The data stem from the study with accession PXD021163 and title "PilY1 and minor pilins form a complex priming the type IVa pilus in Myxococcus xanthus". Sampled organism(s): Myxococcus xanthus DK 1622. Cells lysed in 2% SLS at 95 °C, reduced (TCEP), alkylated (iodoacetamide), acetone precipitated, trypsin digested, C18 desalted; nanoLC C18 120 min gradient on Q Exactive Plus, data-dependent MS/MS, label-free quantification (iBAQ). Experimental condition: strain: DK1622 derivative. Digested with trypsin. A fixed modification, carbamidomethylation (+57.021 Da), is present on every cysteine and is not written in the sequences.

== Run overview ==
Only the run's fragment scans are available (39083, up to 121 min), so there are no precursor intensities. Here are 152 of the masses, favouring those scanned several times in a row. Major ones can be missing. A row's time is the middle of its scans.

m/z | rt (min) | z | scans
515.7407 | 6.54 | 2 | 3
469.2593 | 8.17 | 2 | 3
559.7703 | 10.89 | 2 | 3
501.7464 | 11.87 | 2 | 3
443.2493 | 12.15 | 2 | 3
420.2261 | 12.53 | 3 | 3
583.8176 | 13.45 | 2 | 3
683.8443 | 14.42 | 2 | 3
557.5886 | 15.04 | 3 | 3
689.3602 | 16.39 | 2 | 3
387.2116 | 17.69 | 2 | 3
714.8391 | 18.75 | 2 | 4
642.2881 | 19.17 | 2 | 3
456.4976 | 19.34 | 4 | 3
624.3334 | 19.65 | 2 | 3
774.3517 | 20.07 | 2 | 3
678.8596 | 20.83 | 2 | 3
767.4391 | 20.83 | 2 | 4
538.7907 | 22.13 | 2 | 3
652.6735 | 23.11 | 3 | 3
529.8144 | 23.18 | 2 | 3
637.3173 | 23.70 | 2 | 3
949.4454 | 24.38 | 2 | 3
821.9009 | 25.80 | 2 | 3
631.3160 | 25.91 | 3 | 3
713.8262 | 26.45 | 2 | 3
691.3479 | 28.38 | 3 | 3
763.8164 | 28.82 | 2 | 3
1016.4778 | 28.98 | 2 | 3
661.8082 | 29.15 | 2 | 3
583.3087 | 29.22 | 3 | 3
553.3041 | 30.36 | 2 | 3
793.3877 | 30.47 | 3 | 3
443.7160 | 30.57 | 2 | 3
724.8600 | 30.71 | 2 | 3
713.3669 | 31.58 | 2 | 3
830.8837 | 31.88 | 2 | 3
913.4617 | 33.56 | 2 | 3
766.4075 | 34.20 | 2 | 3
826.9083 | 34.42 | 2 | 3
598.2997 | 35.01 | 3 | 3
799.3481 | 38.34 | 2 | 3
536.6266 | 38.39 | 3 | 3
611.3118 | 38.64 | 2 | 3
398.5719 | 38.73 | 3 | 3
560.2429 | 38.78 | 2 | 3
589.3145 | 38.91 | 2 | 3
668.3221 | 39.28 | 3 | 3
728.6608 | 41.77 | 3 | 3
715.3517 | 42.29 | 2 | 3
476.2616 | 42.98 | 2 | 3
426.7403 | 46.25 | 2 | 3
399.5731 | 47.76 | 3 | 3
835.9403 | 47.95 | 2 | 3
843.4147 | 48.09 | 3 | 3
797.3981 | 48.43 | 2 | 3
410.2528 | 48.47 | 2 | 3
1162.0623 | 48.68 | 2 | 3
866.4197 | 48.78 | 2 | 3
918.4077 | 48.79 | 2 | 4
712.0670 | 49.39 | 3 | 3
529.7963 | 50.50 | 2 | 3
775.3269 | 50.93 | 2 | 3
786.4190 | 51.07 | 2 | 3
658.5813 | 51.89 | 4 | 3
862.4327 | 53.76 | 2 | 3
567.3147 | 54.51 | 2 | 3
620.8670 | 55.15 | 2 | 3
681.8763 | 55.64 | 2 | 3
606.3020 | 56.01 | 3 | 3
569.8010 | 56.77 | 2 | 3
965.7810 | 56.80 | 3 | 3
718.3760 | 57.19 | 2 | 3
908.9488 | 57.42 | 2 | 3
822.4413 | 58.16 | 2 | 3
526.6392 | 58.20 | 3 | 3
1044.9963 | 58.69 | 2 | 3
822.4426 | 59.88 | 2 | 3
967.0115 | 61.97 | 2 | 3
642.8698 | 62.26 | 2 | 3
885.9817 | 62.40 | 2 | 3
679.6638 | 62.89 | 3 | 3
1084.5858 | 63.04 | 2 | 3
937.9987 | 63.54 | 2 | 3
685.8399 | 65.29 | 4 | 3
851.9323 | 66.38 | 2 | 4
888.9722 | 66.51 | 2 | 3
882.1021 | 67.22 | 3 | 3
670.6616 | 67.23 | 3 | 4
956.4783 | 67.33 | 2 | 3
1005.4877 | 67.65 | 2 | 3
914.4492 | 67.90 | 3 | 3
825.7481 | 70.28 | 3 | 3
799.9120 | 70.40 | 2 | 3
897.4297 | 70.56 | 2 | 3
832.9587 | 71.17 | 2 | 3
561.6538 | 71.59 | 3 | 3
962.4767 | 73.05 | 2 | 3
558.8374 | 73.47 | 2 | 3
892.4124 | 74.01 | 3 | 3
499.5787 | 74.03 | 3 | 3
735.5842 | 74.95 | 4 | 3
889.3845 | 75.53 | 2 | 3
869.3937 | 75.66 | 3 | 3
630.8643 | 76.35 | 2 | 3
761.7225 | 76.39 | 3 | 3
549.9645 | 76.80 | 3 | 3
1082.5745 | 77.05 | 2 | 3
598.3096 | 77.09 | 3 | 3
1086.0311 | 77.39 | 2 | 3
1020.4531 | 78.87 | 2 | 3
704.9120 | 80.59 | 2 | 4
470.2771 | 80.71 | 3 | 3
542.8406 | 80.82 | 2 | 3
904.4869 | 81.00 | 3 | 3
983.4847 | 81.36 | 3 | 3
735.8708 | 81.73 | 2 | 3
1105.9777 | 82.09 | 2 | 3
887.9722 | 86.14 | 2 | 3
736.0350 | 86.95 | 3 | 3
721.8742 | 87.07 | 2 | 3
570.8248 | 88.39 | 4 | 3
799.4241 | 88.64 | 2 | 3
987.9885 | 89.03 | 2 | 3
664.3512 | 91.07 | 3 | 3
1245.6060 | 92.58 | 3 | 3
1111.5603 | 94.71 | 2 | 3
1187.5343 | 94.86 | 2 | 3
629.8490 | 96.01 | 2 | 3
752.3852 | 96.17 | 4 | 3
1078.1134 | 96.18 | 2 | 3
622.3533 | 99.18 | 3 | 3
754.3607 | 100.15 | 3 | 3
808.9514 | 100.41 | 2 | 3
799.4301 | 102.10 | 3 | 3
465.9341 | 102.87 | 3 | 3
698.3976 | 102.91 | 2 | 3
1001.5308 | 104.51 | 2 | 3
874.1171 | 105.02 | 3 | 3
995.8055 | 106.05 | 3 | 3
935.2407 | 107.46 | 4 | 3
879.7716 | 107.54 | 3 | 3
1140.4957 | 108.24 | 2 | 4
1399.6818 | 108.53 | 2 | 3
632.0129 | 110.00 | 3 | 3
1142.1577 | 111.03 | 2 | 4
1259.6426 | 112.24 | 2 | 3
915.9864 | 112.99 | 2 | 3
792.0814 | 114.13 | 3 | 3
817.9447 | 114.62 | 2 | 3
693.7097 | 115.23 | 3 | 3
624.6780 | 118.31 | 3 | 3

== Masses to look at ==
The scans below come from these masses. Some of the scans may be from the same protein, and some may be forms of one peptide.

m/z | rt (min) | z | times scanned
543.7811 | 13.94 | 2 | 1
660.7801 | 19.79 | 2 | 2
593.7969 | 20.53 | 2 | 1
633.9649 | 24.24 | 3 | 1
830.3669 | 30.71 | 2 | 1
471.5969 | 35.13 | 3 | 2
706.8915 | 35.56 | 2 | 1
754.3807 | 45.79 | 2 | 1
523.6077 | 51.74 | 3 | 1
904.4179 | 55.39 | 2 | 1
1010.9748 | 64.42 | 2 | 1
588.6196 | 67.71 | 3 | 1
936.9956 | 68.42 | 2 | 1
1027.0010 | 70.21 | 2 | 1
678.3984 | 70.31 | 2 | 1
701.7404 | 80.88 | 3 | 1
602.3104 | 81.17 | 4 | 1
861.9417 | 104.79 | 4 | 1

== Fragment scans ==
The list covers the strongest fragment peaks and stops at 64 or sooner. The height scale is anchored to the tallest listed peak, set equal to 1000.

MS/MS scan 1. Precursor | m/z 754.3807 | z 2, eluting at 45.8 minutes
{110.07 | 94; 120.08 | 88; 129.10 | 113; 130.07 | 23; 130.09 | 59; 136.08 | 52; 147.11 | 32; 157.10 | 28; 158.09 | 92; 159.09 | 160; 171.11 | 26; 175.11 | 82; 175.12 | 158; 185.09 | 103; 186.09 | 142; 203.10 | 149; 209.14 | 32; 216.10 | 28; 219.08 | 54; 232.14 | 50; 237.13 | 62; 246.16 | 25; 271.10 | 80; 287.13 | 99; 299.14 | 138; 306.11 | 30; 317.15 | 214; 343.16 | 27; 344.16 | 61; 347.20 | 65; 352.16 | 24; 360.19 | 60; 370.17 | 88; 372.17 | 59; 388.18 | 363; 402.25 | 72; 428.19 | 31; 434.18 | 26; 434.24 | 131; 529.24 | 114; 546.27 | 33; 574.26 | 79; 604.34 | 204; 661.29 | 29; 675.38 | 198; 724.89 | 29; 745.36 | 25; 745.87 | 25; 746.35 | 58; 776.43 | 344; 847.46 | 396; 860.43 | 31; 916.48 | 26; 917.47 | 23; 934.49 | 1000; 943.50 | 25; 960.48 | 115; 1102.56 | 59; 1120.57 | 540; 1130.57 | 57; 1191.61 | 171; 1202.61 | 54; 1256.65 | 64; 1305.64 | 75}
Likeliest peptide: TTNAWSATAGLSTAR (firm)
Annotation:
- 934.49: y10
- 1120.57: y11
- 847.46: y9
- 388.18: b4
- 776.43: y8
- 317.15: b3
- 604.34: y6
- 675.38: y7
- 1191.61: y12
- 159.09: immonium W
- 175.12: y1
- 203.10: b2
- 186.09: int NA
- 299.14: b3-H2O
- 434.24: y4
- 185.09: b2-H2O
- 287.13: int TNA
- 158.09: y1-NH3
- 370.17: b4-H2O
- 175.11: a2
- 574.26: b5
- 1305.64: y13
- 347.20: y3
- 360.19: a4
- 372.17: int NAW
- 1102.56: y11-H2O
- 546.27: a5
- 661.29: b6
- 216.10: int TN
- 171.11: int GL
- 916.48: y10-H2O
- 246.16: y2
- 745.87: prec-NH3 2+
- 917.47: y10-NH3

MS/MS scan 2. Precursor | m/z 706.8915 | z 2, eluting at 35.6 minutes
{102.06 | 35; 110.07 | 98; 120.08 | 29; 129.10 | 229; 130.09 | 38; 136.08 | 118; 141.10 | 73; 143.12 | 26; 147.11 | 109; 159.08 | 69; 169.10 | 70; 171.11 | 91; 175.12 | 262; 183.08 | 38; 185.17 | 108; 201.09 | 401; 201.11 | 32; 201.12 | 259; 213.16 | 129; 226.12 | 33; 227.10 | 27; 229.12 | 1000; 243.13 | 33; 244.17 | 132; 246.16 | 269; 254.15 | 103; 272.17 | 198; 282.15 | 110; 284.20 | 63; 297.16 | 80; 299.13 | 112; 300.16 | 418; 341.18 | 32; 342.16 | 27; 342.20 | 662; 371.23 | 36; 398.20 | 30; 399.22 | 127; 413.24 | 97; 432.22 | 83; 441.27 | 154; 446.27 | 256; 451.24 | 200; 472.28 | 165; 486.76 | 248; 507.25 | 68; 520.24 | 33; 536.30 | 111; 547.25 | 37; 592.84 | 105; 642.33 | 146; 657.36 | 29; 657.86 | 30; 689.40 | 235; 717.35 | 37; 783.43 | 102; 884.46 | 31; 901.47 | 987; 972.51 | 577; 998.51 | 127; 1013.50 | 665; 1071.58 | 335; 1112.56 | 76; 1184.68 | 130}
Likeliest peptide: VEIVAPDKDGTLR (firm)
Annotation:
- 229.12: b2
- 901.47: y8
- 342.20: b3
- 972.51: y9
- 1071.58: y10
- 175.12: y1
- 201.12: a2
- 446.27: y4
- 486.76: y9 2+
- 689.40: y6
- 451.24: y8 2+
- 441.27: b4
- 1184.68: y11
- 213.16: int IV
- 536.30: y10 2+
- 185.17: int IV-CO
- 592.84: y11 2+
- 413.24: int EIVA
- 171.11: int VA
- 141.10: int AP-CO
- 169.10: int AP
- 159.08: int GT
- 284.20: int IVA
- 102.06: immonium E
- 243.13: int EI
- 341.18: int PDK
- 884.46: y8-NH3
- 657.86: y12 2+ M+1
- 657.36: y12 2+
- 143.12: int VA-CO

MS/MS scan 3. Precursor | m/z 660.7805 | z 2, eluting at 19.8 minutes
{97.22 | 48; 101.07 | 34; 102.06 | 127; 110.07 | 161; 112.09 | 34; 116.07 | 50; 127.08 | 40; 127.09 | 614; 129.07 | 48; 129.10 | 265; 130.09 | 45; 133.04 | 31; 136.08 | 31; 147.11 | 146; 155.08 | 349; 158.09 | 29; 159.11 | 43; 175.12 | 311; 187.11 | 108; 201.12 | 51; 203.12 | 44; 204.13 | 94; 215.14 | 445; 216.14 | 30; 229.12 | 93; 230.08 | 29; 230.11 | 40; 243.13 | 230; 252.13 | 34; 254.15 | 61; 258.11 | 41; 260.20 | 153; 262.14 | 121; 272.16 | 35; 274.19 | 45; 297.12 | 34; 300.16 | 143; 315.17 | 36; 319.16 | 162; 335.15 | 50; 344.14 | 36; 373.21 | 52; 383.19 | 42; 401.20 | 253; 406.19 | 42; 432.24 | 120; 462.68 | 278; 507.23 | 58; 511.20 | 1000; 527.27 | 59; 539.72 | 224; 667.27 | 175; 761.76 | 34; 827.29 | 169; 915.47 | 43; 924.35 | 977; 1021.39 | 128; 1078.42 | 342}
Likeliest peptide: LEGPPCCTACR (firm)
Annotation:
- 511.20: y8 2+
- 924.35: y7
- 127.09: int GP-CO
- 215.14: a2
- 155.08: int GP
- 1078.42: y9
- 175.12: y1
- 462.68: y7 2+
- 243.13: b2
- 539.72: y9 2+
- 667.27: y5
- 827.29: y6
- 300.16: b3
- 1021.39: y8
- 102.06: immonium E
- 507.23: y4
- 335.15: y2
- 406.19: y3
- 272.16: a3
- 252.13: int GPP
- 112.09: immonium R-NH3
- 133.04: immonium C(cam)
- 158.09: y1-NH3

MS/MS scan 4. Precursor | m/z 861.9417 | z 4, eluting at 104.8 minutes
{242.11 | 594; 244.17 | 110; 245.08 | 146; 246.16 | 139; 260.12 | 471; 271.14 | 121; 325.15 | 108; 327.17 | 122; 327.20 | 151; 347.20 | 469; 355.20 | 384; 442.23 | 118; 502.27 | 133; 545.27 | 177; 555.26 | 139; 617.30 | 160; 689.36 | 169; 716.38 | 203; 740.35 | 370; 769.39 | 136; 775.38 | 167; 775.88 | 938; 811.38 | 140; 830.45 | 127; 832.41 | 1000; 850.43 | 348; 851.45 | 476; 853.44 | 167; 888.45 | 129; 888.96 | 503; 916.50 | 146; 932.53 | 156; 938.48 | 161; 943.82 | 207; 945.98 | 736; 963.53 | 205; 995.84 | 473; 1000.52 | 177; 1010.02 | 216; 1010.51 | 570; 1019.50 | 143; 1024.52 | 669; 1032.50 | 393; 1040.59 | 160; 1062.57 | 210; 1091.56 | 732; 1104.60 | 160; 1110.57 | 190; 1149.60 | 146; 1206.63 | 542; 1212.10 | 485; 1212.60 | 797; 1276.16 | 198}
Likeliest peptide: TASLSGVNYKGFTVQNLLAYVHERFGEDTAR at M+1 (good)
Annotation:
- 832.41: y14 2+
- 775.88: y13 2+
- 1212.60: y21 2+ M+1
- 945.98: y16 2+
- 1024.52: y27 3+
- 242.11: b3-H2O
- 1010.51: y17 2+ M+1
- 888.96: y15 2+
- 1212.10: y21 2+
- 260.12: b3
- 347.20: y3
- 355.20: b4-H2O
- 740.35: y12 2+
- 1010.02: y17 2+
- 1276.16: y22 2+
- 245.08: int ED
- 246.16: y2
- 271.14: int GVN
- 442.23: b5-H2O

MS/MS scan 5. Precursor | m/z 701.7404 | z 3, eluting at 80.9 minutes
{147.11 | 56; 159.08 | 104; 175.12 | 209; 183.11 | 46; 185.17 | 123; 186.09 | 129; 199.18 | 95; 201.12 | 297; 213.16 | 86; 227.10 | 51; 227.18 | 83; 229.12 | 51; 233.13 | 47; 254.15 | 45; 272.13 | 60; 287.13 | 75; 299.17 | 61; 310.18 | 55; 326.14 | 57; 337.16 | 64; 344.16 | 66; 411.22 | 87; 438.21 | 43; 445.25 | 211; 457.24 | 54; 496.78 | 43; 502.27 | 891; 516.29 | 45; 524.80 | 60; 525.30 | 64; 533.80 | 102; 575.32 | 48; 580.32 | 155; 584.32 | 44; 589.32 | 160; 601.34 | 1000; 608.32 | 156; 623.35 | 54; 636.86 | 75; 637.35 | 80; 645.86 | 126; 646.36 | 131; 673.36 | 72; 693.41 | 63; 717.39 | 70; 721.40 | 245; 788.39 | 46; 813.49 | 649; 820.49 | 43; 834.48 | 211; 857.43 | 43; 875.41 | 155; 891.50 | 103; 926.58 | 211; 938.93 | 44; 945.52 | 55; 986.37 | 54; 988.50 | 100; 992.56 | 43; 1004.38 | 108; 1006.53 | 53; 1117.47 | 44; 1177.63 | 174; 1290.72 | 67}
Likeliest peptide: AQHTGLLLGTGQLLVVGGVNR (firm)
Annotation:
- 601.34: y6
- 502.27: y5
- 813.49: y8
- 721.40: b7
- 445.25: y4
- 926.58: y9
- 834.48: b8
- 175.12: y1
- 1177.63: b12
- 589.32: b12 2+
- 608.32: b6
- 580.32: b12-H2O 2+
- 646.36: b13 2+ M+1
- 186.09: int GQ
- 645.86: b13 2+
- 185.17: int LV-CO
- 159.08: int TG
- 891.50: b9
- 199.18: int LL-CO
- 213.16: int LV
- 227.18: int LL
- 637.35: b13-NH3 2+
- 287.13: int TGQ
- 636.86: b13-H2O 2+
- 1290.72: b13
- 344.16: int GTGQ
- 337.16: b3
- 693.41: b14-H2O 2+
- 299.17: int GQL
- 272.13: y2-NH3
- 516.29: b11-H2O 2+
- 584.32: y6-NH3
- 992.56: b10
- 496.78: b10 2+
- 438.21: b4
Likely co-fragmented peptide: DLCFDHDTILSDYVTYK, charge 3, m/z 702.32; its peaks: y1 147.11, b2 229.12, y2 310.18, y3 411.22, y5 673.36, y7 875.41, y8 988.50, b8 1004.38, b9 1117.47

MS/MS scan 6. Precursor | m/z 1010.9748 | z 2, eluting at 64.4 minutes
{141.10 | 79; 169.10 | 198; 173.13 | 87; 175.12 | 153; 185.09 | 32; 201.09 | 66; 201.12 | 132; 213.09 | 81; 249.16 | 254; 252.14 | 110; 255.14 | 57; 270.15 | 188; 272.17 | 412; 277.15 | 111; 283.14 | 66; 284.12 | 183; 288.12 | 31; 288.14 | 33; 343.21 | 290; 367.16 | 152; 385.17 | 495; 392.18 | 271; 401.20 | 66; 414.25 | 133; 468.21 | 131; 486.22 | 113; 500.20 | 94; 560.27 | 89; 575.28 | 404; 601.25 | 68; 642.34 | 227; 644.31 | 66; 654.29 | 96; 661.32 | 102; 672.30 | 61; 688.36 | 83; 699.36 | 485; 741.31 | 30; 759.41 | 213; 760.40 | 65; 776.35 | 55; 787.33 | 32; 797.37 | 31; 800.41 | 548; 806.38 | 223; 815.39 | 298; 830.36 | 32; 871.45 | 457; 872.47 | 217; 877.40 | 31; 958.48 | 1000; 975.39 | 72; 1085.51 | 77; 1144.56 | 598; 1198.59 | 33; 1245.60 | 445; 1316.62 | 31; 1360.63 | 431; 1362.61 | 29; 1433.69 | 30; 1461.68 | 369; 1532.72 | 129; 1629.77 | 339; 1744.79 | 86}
Likeliest peptide: IYDPATDTWSATGPMAAPR (firm)
Annotation:
- 958.48: y10
- 1144.56: y11
- 800.41: y8
- 385.17: int DPAT
- 699.36: y7
- 871.45: y9
- 1245.60: y12
- 1360.63: y13
- 272.17: y2
- 1461.68: y14
- 1629.77: y16
- 815.39: y16 2+
- 343.21: y3
- 392.18: b3
- 249.16: a2
- 642.34: y6
- 806.38: y16-H2O 2+
- 169.10: int PA
- 270.15: int PAT
- 284.12: int DPA
- 175.12: y1
- 414.25: y4
- 1532.72: y15
- 486.22: int PATDT
- 277.15: b2
- 252.14: int PAT-H2O
- 661.32: b6
- 560.27: b5
- 1744.79: y17
- 213.09: int DP
- 141.10: int PA-CO
- 672.30: int PATDTW
- 255.14: y2-NH3
- 776.35: b7
- 185.09: int DP-CO
- 877.40: b8
- 288.12: int ATD

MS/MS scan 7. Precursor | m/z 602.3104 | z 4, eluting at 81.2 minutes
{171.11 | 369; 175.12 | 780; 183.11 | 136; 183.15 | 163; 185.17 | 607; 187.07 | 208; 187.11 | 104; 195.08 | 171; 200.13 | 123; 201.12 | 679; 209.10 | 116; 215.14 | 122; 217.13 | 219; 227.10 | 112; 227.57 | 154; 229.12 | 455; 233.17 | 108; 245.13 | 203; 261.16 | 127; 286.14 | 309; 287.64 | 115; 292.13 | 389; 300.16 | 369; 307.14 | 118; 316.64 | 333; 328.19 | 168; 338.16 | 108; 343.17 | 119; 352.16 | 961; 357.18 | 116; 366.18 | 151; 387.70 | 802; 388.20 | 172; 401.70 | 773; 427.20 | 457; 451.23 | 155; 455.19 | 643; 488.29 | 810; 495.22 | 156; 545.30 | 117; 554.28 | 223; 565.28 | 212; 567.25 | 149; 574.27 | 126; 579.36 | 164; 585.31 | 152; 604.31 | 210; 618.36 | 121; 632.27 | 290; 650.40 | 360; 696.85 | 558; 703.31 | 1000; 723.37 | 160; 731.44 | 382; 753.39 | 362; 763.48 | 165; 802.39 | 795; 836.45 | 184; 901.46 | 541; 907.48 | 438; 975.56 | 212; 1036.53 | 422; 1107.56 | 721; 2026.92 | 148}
Likeliest peptide: DLHEHAVVIDAVAEALRPYCK (firm)
Annotation:
- 703.31: b6
- 352.16: b6 2+
- 802.39: b7
- 401.70: b7 2+
- 1107.56: y9
- 201.12: a2
- 696.85: y12 2+
- 901.46: b8
- 229.12: b2
- 907.48: y7
- 1036.53: y8
- 300.16: int IDA
- 171.11: int AV
- 753.39: y13 2+
- 316.64: b5 2+
- 286.14: int DAV
- 632.27: b5
- 554.28: y9 2+
- 565.28: b10 2+
- 187.07: int DA
- 836.45: y6
- 328.19: int VID
- 723.37: y5
- 495.22: b4
- 451.23: b8 2+
- 366.18: b3
- 567.25: y4
- 307.14: y2
- 209.10: int HA
- 357.18: int DAVA

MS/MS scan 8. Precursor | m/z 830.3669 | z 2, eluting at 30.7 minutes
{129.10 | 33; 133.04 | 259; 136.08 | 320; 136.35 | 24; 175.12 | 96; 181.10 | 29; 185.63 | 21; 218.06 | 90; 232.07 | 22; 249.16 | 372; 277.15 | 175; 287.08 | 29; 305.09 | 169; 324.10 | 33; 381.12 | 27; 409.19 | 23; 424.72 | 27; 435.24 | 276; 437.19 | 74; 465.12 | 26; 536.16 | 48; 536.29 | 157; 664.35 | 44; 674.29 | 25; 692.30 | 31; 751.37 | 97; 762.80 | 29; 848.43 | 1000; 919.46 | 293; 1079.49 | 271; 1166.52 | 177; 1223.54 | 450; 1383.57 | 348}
Likeliest peptide: LYCGSCAPSGATPYR (firm)
Annotation:
- 848.43: y8
- 1223.54: y12
- 249.16: a2
- 1383.57: y13
- 136.08: immonium Y
- 919.46: y9
- 435.24: y3
- 1079.49: y10
- 133.04: immonium C(cam)
- 1166.52: y11
- 277.15: b2
- 305.09: int CGS
- 536.29: y4
- 751.37: y7
- 175.12: y1
- 218.06: int CG
- 437.19: b3
- 664.35: y6
- 324.10: int YC
- 692.30: y13 2+
- 287.08: int CGS-H2O
- 424.72: y8 2+
- 381.12: int YCG
- 465.12: int CGSC
- 409.19: a3
- 232.07: int CA

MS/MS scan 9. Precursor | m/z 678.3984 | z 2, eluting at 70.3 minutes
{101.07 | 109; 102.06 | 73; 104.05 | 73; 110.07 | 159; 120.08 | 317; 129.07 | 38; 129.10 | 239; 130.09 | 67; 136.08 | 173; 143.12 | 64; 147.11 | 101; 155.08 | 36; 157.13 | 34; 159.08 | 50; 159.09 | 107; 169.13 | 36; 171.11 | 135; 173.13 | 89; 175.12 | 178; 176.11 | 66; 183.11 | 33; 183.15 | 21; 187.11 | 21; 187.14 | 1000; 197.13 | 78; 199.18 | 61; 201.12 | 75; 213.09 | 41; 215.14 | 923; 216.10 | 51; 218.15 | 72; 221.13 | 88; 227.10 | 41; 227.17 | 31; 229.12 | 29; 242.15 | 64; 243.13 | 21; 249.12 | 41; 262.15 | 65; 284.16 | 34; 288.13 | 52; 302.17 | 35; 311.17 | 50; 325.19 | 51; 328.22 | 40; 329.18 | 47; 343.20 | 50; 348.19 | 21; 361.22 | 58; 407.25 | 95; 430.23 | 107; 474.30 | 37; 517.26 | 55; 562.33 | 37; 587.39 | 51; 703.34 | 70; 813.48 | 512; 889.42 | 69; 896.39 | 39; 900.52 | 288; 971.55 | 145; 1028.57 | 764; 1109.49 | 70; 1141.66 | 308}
Likeliest peptide: TLIGASPELLVSR (firm)
Annotation:
- 187.14: a2
- 215.14: b2
- 1028.57: y10
- 813.48: y7
- 1141.66: y11
- 900.52: y8
- 175.12: y1
- 971.55: y9
- 171.11: int IG
- 101.07: int GA-CO
- 407.25: y7 2+
- 197.13: b2-H2O
- 102.06: immonium E
- 262.15: y2
- 242.15: int IGA
- 143.12: int IG-CO
- 199.18: int LI-CO
- 361.22: y3
- 216.10: int GAS
- 587.39: y5
- 159.08: int AS
- 329.18: int IGAS
- 227.10: int PE
- 328.22: b3
- 129.07: int GA
- 474.30: y4
- 562.33: y11-H2O 2+
- 227.17: int LI
- 187.11: int VS
- 243.13: int EL
Likely co-fragmented peptide: FTGYWWSPDAK, charge 2, m/z 679.31; its peaks: y1 147.11, y2 218.15, b2 249.12, y4 430.23, y5 517.26, y6 703.34, y7 889.42

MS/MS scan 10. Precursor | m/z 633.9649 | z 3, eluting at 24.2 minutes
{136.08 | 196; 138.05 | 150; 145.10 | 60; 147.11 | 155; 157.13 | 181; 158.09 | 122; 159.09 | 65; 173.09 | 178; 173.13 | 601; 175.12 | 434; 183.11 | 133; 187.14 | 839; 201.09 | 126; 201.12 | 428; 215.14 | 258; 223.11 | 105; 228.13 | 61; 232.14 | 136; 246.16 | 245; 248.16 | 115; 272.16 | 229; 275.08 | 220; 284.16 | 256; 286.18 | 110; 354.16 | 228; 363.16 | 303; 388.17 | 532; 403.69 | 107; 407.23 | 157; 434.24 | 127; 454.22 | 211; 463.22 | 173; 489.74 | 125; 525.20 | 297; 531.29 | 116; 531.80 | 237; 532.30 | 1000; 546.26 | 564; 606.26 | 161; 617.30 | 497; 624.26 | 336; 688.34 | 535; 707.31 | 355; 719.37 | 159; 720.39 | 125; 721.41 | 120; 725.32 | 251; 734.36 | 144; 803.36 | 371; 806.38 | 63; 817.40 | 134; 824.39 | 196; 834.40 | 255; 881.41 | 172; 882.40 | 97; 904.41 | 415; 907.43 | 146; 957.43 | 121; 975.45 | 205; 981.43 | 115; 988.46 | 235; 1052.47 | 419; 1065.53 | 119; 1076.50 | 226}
Likeliest peptide: HGN(deam)NTVTVTATDAAGNEAR (tentative); HGNN(deam)TVTVTATDAAGNEAR (tentative)
The doubt is over which residue is modified.
Annotation for the first candidate:
- 173.13: int TV-CO
- 546.26: y5
- 688.34: y7
- 617.30: y6
- 175.12: y1
- 201.12: int TV
- 904.41: y9
- 803.36: y8
- 707.31: b7-H2O
- 363.16: b7 2+
- 525.20: b5
- 725.32: b7
- 246.16: y2
- 272.16: int VTA
- 354.16: b7-H2O 2+
- 1076.50: y11
- 454.22: b9-H2O 2+
- 975.45: y10
- 824.39: b8
- 173.09: int TA
- 463.22: b9 2+
- 606.26: b6-H2O
- 907.43: b9-H2O
- 183.11: int TV-H2O
- 201.09: int EA
- 489.74: b10-H2O 2+
- 158.09: y1-NH3
- 957.43: y10-H2O
- 403.69: b8-H2O 2+
- 806.38: b8-H2O
- 145.10: int TA-CO

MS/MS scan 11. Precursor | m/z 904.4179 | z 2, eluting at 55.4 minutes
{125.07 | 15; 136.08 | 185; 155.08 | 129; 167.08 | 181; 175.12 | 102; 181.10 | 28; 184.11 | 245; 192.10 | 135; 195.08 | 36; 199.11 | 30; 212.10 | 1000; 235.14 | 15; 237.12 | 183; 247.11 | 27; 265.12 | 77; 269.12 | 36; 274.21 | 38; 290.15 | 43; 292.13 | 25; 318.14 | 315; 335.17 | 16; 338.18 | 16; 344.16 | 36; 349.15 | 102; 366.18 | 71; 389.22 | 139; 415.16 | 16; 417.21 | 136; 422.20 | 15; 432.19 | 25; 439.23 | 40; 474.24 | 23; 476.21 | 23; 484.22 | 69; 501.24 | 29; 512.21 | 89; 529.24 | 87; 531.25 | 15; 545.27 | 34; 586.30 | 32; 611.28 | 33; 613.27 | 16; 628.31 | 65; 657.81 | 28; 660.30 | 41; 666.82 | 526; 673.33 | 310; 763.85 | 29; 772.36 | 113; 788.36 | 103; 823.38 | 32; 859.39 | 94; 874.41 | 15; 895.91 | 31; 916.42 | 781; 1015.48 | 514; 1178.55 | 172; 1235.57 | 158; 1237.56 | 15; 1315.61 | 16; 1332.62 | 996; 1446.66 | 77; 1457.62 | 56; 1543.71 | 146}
Likeliest peptide: YTPNPGYVGADSFTYR (firm)
Annotation:
- 212.10: int PN
- 1332.62: y12
- 916.42: y8
- 666.82: y12 2+
- 1015.48: y9
- 318.14: int PGY
- 673.33: y5
- 184.11: int PN-CO
- 136.08: immonium Y
- 237.12: a2
- 1178.55: y10
- 1235.57: y11
- 1543.71: y14
- 417.21: int PGYV
- 155.08: int PG
- 772.36: y14 2+
- 788.36: y6
- 175.12: y1
- 859.39: y7
- 529.24: int PNPGY
- 265.12: b2
- 1446.66: y13
- 366.18: int PNPG
- 628.31: int PNPGYV
- 439.23: y3
- 344.16: b3-H2O
- 269.12: int NPG
- 545.27: int PGYVGA
- 586.30: y4
- 895.91: prec-NH3 2+
- 199.11: int TP
- 763.85: y14-NH3 2+
- 657.81: y12-H2O 2+
- 181.10: int TP-H2O
- 247.11: b2-H2O
- 432.19: int NPGY
- 476.21: b4
- 338.18: y2
- 613.27: b6-NH3
- 422.20: y3-NH3
- 874.41: b8-H2O

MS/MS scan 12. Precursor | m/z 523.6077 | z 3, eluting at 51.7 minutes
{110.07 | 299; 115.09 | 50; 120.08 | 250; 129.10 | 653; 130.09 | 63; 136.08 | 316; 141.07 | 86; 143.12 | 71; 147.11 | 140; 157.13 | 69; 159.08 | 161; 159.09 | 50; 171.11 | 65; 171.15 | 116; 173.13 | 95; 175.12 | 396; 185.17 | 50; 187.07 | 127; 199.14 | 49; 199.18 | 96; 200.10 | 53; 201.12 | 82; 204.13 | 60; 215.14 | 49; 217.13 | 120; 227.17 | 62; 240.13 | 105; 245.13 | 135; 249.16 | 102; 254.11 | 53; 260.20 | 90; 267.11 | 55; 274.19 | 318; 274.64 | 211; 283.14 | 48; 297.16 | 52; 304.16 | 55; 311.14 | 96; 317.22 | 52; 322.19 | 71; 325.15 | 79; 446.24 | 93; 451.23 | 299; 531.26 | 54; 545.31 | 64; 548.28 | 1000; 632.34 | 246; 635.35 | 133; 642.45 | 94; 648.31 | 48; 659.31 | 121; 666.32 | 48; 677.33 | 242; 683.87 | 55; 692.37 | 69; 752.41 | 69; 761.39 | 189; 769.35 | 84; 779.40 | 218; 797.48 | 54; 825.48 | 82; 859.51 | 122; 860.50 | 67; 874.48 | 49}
Likeliest peptide: LAHEAIGSIEPFER (firm)
Annotation:
- 548.28: y4
- 175.12: y1
- 110.07: immonium H
- 451.23: b4
- 120.08: immonium F
- 677.33: y5
- 779.40: b8
- 274.64: y4 2+
- 761.39: b8-H2O
- 245.13: int PF
- 635.35: b6
- 659.31: y5-H2O
- 217.13: int PF-CO
- 173.13: int SI-CO
- 201.12: int SI
- 143.12: int IG-CO
- 322.19: b3
- 692.37: b7
- 157.13: a2
- 171.11: int IG
- 304.16: y2
- 267.11: int HE
- 531.26: y4-NH3
- 874.48: b9-H2O

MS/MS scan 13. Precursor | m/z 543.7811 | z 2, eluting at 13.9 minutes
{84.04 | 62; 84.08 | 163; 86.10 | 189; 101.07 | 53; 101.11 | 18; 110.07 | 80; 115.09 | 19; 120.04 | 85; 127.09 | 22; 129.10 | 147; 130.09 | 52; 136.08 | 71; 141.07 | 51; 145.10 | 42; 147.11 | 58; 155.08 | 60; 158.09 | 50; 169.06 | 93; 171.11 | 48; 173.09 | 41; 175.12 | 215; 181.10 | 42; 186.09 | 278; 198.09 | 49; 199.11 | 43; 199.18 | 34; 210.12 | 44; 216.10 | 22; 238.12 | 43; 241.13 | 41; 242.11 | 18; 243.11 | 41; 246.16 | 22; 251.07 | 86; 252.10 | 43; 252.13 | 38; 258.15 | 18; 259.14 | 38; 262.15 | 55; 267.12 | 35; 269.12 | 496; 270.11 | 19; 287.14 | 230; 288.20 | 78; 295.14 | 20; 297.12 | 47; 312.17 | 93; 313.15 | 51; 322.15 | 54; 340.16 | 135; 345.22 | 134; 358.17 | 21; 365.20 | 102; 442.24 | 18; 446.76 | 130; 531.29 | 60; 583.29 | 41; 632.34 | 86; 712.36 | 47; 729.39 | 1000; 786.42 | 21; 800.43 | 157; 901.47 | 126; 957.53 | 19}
Likeliest peptide: ANTAPTADAVR (firm)
Annotation:
- 729.39: y7
- 269.12: b3-H2O
- 186.09: b2
- 287.14: b3
- 175.12: y1
- 800.43: y8
- 340.16: b4-H2O
- 345.22: y3
- 901.47: y9
- 365.20: y7 2+
- 169.06: b2-NH3
- 632.34: y6
- 155.08: int TA-H2O
- 531.29: y5
- 158.09: a2
- 198.09: int NT-H2O
- 171.11: int AV
- 712.36: y7-NH3
- 199.11: int PT
- 181.10: int PT-H2O
- 145.10: int TA-CO
- 173.09: int TA
- 259.14: a3
- 216.10: int NT
- 358.17: b4
- 270.11: b3-NH3
- 442.24: y4-H2O

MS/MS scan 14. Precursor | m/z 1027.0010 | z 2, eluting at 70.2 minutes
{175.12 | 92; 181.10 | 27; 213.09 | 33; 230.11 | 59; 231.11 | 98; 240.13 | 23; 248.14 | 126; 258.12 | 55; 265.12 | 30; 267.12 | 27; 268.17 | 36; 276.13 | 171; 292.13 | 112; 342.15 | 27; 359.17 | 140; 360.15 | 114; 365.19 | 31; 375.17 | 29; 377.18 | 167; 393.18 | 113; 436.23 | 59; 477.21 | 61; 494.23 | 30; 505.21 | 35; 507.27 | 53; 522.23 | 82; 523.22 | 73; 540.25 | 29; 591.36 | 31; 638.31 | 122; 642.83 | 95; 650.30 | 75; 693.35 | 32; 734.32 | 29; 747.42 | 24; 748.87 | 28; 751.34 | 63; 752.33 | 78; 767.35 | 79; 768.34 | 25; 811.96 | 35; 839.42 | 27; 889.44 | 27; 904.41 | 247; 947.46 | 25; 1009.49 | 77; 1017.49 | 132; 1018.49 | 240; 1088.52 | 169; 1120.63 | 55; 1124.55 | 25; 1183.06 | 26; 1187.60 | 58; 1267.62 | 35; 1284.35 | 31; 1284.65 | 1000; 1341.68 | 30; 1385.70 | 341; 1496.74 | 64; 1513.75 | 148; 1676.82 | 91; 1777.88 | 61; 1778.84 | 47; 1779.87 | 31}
Likeliest peptide: QFTYQTPVALHEMAGGFR (firm)
Annotation:
- 1284.65: y12
- 1385.70: y13
- 904.41: y8
- 1018.49: prec-NH3 2+
- 276.13: b2
- 1088.52: y10
- 377.18: b3
- 1513.75: y14
- 359.17: b3-H2O
- 1017.49: y9
- 248.14: a2
- 638.31: y6
- 360.15: b3-NH3
- 393.18: int TYQ
- 292.13: int YQ
- 642.83: y12 2+
- 175.12: y1
- 1676.82: y15
- 522.23: b4-H2O
- 767.35: y7
- 752.33: b6-NH3
- 650.30: b5-H2O
- 523.22: b4-NH3
- 1496.74: y14-NH3
- 751.34: b6-H2O
- 1777.88: y16
- 436.23: y4
- 230.11: int QT
- 1187.60: y11
- 258.12: b2-H2O
- 507.27: y5
- 268.17: int PVA
- 1267.62: y12-NH3
- 693.35: y13 2+
- 265.12: int TY
- 375.17: int TYQ-H2O
- 540.25: b4
- 748.87: y14-NH3 2+
- 889.44: y16 2+
- 947.46: b8-H2O

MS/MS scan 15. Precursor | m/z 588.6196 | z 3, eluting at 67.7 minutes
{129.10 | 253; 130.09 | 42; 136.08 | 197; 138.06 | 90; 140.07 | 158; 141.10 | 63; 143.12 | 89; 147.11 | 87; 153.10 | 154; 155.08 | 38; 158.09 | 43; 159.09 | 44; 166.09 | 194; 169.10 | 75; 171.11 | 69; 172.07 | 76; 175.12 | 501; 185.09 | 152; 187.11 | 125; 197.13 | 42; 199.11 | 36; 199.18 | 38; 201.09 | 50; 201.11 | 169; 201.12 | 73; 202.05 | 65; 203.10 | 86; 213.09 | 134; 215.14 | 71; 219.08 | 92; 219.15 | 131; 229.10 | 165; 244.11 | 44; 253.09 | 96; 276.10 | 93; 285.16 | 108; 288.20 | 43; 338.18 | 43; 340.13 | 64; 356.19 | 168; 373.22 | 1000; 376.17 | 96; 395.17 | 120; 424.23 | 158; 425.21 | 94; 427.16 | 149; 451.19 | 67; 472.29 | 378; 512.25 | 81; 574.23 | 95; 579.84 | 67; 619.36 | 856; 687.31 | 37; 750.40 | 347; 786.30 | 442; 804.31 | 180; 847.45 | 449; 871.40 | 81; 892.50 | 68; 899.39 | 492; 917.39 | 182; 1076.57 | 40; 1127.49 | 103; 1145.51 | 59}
Likeliest peptide: ETFSSHDIPMFVPTR (tentative); ETFSSHDLPMFVPTR (tentative)
These differ only by I and L, which have the same mass.
Annotation for the first candidate:
- 373.22: y3
- 619.36: y5
- 175.12: y1
- 899.39: b8-H2O
- 847.45: y7
- 786.30: b7-H2O
- 472.29: y4
- 750.40: y6
- 804.31: b7
- 201.11: int PM-CO
- 356.19: y3-NH3
- 229.10: int PM
- 424.23: y7 2+
- 427.16: int SSHD
- 213.09: b2-H2O
- 187.11: y3 2+
- 1127.49: b10-H2O
- 253.09: int HD
- 376.17: int PMF
- 203.10: a2
- 171.11: int PT-CO
- 340.13: int SHD
- 158.09: y1-NH3
- 197.13: int VP
- 199.11: int PT

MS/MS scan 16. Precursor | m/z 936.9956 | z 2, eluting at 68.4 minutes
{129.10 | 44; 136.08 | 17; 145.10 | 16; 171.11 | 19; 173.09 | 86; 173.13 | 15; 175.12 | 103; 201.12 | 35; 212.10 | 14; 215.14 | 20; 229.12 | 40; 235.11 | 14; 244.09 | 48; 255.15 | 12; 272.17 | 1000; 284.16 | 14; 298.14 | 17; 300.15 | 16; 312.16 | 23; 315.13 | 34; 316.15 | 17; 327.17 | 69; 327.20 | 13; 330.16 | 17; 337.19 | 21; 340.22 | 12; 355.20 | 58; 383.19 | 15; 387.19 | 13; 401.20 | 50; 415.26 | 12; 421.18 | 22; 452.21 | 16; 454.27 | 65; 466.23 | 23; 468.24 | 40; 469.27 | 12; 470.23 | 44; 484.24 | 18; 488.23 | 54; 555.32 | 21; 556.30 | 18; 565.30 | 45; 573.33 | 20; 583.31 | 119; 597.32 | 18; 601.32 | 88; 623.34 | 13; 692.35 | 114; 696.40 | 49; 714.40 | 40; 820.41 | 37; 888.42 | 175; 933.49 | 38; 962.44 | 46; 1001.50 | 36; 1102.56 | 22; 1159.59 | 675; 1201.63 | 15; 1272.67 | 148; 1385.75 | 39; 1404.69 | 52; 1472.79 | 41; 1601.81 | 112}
Likeliest peptide: TAVESLLPELQPHADPR (firm)
Annotation:
- 272.17: y2
- 1159.59: y10
- 1272.67: y11
- 583.31: b6-H2O
- 692.35: y6
- 1601.81: b15
- 175.12: y1
- 601.32: b6
- 173.09: b2
- 488.23: b5
- 401.20: b4
- 696.40: b7-H2O
- 565.30: int PELQP
- 470.23: b5-H2O
- 1472.79: y13
- 468.24: int PELQ
- 714.40: b7
- 229.12: int VE
- 1385.75: y12
- 933.49: y8
- 820.41: y7
- 201.12: int SL
- 312.16: int ESL-H2O
- 421.18: int PHAD
- 573.33: a6
- 171.11: int AV
- 298.14: int VES-H2O
- 316.15: int VES
- 330.16: int ESL
- 145.10: a2
- 300.15: int AVE
- 383.19: b4-H2O
- 173.13: int SL-CO
- 387.19: y3
- 255.15: y2-NH3

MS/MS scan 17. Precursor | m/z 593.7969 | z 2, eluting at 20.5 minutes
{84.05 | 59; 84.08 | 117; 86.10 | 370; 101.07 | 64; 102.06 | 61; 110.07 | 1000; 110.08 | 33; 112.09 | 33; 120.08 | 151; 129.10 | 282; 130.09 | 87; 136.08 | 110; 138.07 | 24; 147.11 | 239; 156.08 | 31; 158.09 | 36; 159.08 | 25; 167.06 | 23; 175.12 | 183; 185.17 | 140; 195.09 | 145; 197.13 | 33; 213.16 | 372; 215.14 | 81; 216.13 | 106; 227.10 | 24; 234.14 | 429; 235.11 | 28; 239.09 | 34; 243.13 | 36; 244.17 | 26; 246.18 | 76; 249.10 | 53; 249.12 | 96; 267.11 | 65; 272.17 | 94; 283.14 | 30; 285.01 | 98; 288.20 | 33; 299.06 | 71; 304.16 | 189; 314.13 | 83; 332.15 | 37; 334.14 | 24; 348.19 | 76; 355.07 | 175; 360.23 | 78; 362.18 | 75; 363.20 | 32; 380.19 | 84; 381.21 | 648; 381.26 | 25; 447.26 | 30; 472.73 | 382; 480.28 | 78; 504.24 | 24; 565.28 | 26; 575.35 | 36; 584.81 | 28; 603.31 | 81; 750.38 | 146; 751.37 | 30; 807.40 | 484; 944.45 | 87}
Likeliest peptide: LEHGFVAEER (firm)
Annotation:
- 110.07: immonium H
- 807.40: y7
- 472.73: y8 2+
- 86.10: immonium L/I
- 304.16: y2
- 175.12: y1
- 120.08: immonium F
- 750.38: y6
- 195.09: int HG
- 944.45: y8
- 380.19: b3
- 215.14: a2
- 603.31: y5
- 362.18: b3-H2O
- 267.11: int EH
- 102.06: immonium E
- 84.05: immonium E-H2O
- 249.10: int EH-H2O
- 243.13: b2
- 158.09: y1-NH3
- 112.09: immonium R-NH3
- 504.24: y4

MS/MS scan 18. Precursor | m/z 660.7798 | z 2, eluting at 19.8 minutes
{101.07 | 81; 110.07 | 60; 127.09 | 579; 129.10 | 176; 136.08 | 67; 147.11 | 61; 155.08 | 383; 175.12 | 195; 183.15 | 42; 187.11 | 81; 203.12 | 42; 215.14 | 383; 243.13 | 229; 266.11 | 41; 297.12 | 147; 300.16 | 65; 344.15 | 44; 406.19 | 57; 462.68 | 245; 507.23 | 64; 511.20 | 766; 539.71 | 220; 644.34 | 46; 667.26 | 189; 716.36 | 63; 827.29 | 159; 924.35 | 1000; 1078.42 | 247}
Same precursor as scan 3 and at about the same time. Recurring here: scan 3's y4, y5, y6, y7, y7 2+, y8 2+, y9 and y9 2+.
Likeliest peptide: LEGPPCCTACR (firm)
Annotation:
- 924.35: y7
- 511.20: y8 2+
- 127.09: int GP-CO
- 155.08: int GP
- 215.14: a2
- 1078.42: y9
- 462.68: y7 2+
- 243.13: b2
- 539.71: y9 2+
- 175.12: y1
- 667.26: y5
- 827.29: y6
- 300.16: b3
- 507.23: y4
- 406.19: y3

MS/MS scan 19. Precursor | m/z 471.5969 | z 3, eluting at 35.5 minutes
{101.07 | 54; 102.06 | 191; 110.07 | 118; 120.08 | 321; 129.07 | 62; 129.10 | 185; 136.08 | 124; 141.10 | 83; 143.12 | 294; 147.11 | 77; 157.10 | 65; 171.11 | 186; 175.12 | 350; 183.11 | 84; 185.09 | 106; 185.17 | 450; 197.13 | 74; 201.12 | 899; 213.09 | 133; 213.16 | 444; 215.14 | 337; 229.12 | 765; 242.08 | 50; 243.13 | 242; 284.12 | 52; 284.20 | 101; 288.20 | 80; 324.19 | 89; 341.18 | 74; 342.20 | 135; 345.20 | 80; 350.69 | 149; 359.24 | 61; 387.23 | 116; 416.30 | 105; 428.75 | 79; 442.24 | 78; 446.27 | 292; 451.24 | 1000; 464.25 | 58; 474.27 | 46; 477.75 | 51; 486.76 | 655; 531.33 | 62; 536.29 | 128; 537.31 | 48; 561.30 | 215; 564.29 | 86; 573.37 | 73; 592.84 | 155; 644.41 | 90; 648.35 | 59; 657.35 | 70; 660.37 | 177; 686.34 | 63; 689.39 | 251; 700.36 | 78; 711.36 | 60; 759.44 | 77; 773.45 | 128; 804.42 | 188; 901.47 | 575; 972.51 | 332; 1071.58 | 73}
Same neutral mass as scan 2, in a different charge state and at about the same time. Shared peaks include scan 2's y8, y8 2+, y9, y9 2+, y10, y10 2+, y11 2+ and y12 2+.
Likeliest peptide: VEIVAPDKDGTLR (firm)
Annotation:
- 451.24: y8 2+
- 201.12: a2
- 229.12: b2
- 486.76: y9 2+
- 901.47: y8
- 185.17: int IV-CO
- 213.16: int IV
- 175.12: y1
- 215.14: int TL
- 972.51: y9
- 143.12: int VA-CO
- 446.27: y4
- 689.39: y6
- 243.13: int EI
- 561.30: y5
- 102.06: immonium E
- 804.42: y7
- 171.11: int VA
- 592.84: y11 2+
- 342.20: b3
- 213.09: int PD
- 536.29: y10 2+
- 185.09: int PD-CO
- 284.20: int IVA
- 324.19: b3-H2O
- 288.20: y2
- 345.20: y6 2+
- 442.24: y8-H2O 2+
- 341.18: int PDK
- 197.13: int TL-H2O
- 1071.58: y10
- 657.35: y12 2+
- 648.35: y12-H2O 2+
- 284.12: int APD
- 477.75: y9-H2O 2+

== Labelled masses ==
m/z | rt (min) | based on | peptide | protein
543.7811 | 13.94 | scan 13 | ANTAPTADAVR | Kelch motif/HYR domain protein (Q1CYZ9)
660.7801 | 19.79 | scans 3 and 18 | LEGPPCCTACR | Transcription factor zinc-finger domain-containing protein (Q1D734)
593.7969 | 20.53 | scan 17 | LEHGFVAEER | Transcription factor zinc-finger domain-containing protein (Q1D734)
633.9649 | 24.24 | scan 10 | HGN(deam)NTVTVTATDAAGNEAR (site uncertain) | Kelch motif/HYR domain protein (Q1CYZ9)
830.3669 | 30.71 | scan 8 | LYCGSCAPSGATPYR | Transcription factor zinc-finger domain-containing protein (Q1D734)
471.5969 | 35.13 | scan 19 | VEIVAPDKDGTLR | DUF2378 family protein (Q1DEJ7)
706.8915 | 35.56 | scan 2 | VEIVAPDKDGTLR | DUF2378 family protein (Q1DEJ7)
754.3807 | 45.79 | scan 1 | TTNAWSATAGLSTAR | Kelch motif/HYR domain protein (Q1CYZ9)
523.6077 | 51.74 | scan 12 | LAHEAIGSIEPFER | isochorismate synthase (Q1D690)
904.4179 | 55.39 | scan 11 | YTPNPGYVGADSFTYR | Kelch motif/HYR domain protein (Q1CYZ9)
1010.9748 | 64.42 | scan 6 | IYDPATDTWSATGPMAAPR | Kelch motif/HYR domain protein (Q1CYZ9)
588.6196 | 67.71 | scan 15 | ETFSSHDIPMFVPTR (I or L uncertain) | Transcription factor zinc-finger domain-containing protein (Q1D734)
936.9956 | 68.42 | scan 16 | TAVESLLPELQPHADPR | DUF2378 family protein (Q1DEJ7)
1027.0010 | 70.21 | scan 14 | QFTYQTPVALHEMAGGFR | DUF2378 family protein (Q1DEJ7)
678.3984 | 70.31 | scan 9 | TLIGASPELLVSR | isochorismate synthase (Q1D690)
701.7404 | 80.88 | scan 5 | AQHTGLLLGTGQLLVVGGVNR | Kelch motif/HYR domain protein (Q1CYZ9)
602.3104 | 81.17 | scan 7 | DLHEHAVVIDAVAEALRPYCK | isochorismate synthase (Q1D690)
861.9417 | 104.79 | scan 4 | TASLSGVNYKGFTVQNLLAYVHERFGEDTAR at M+1 | DUF2378 family protein (Q1DEJ7)

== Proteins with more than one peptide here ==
- Scans 1, 5, 6, 10, 11 and 13: 6 peptides of Kelch motif/HYR domain protein (MXAN_6245, Q1CYZ9). These scans cover residues 291-311, 363-381, 658-672, 1048-1058, 1104-1119 and 1270-1288 of its 1339 residues.
- Scans 2, 4, 14, 16 and 19: 4 peptides of DUF2378 family protein (MXAN_0658, Q1DEJ7). These scans cover residues 2-49, 141-158 and 171-183 of its 189 residues.
- Scans 3, 8, 15, 17 and 18: 4 peptides of Transcription factor zinc-finger domain-containing protein (MXAN_3342, Q1D734). These scans cover residues 140-150 and 155-194 of its 220 residues.
- Scans 7, 9 and 12: 3 peptides of isochorismate synthase (MXAN_3646, Q1D690). These scans cover residues 205-217, 253-273 and 327-340 of its 414 residues.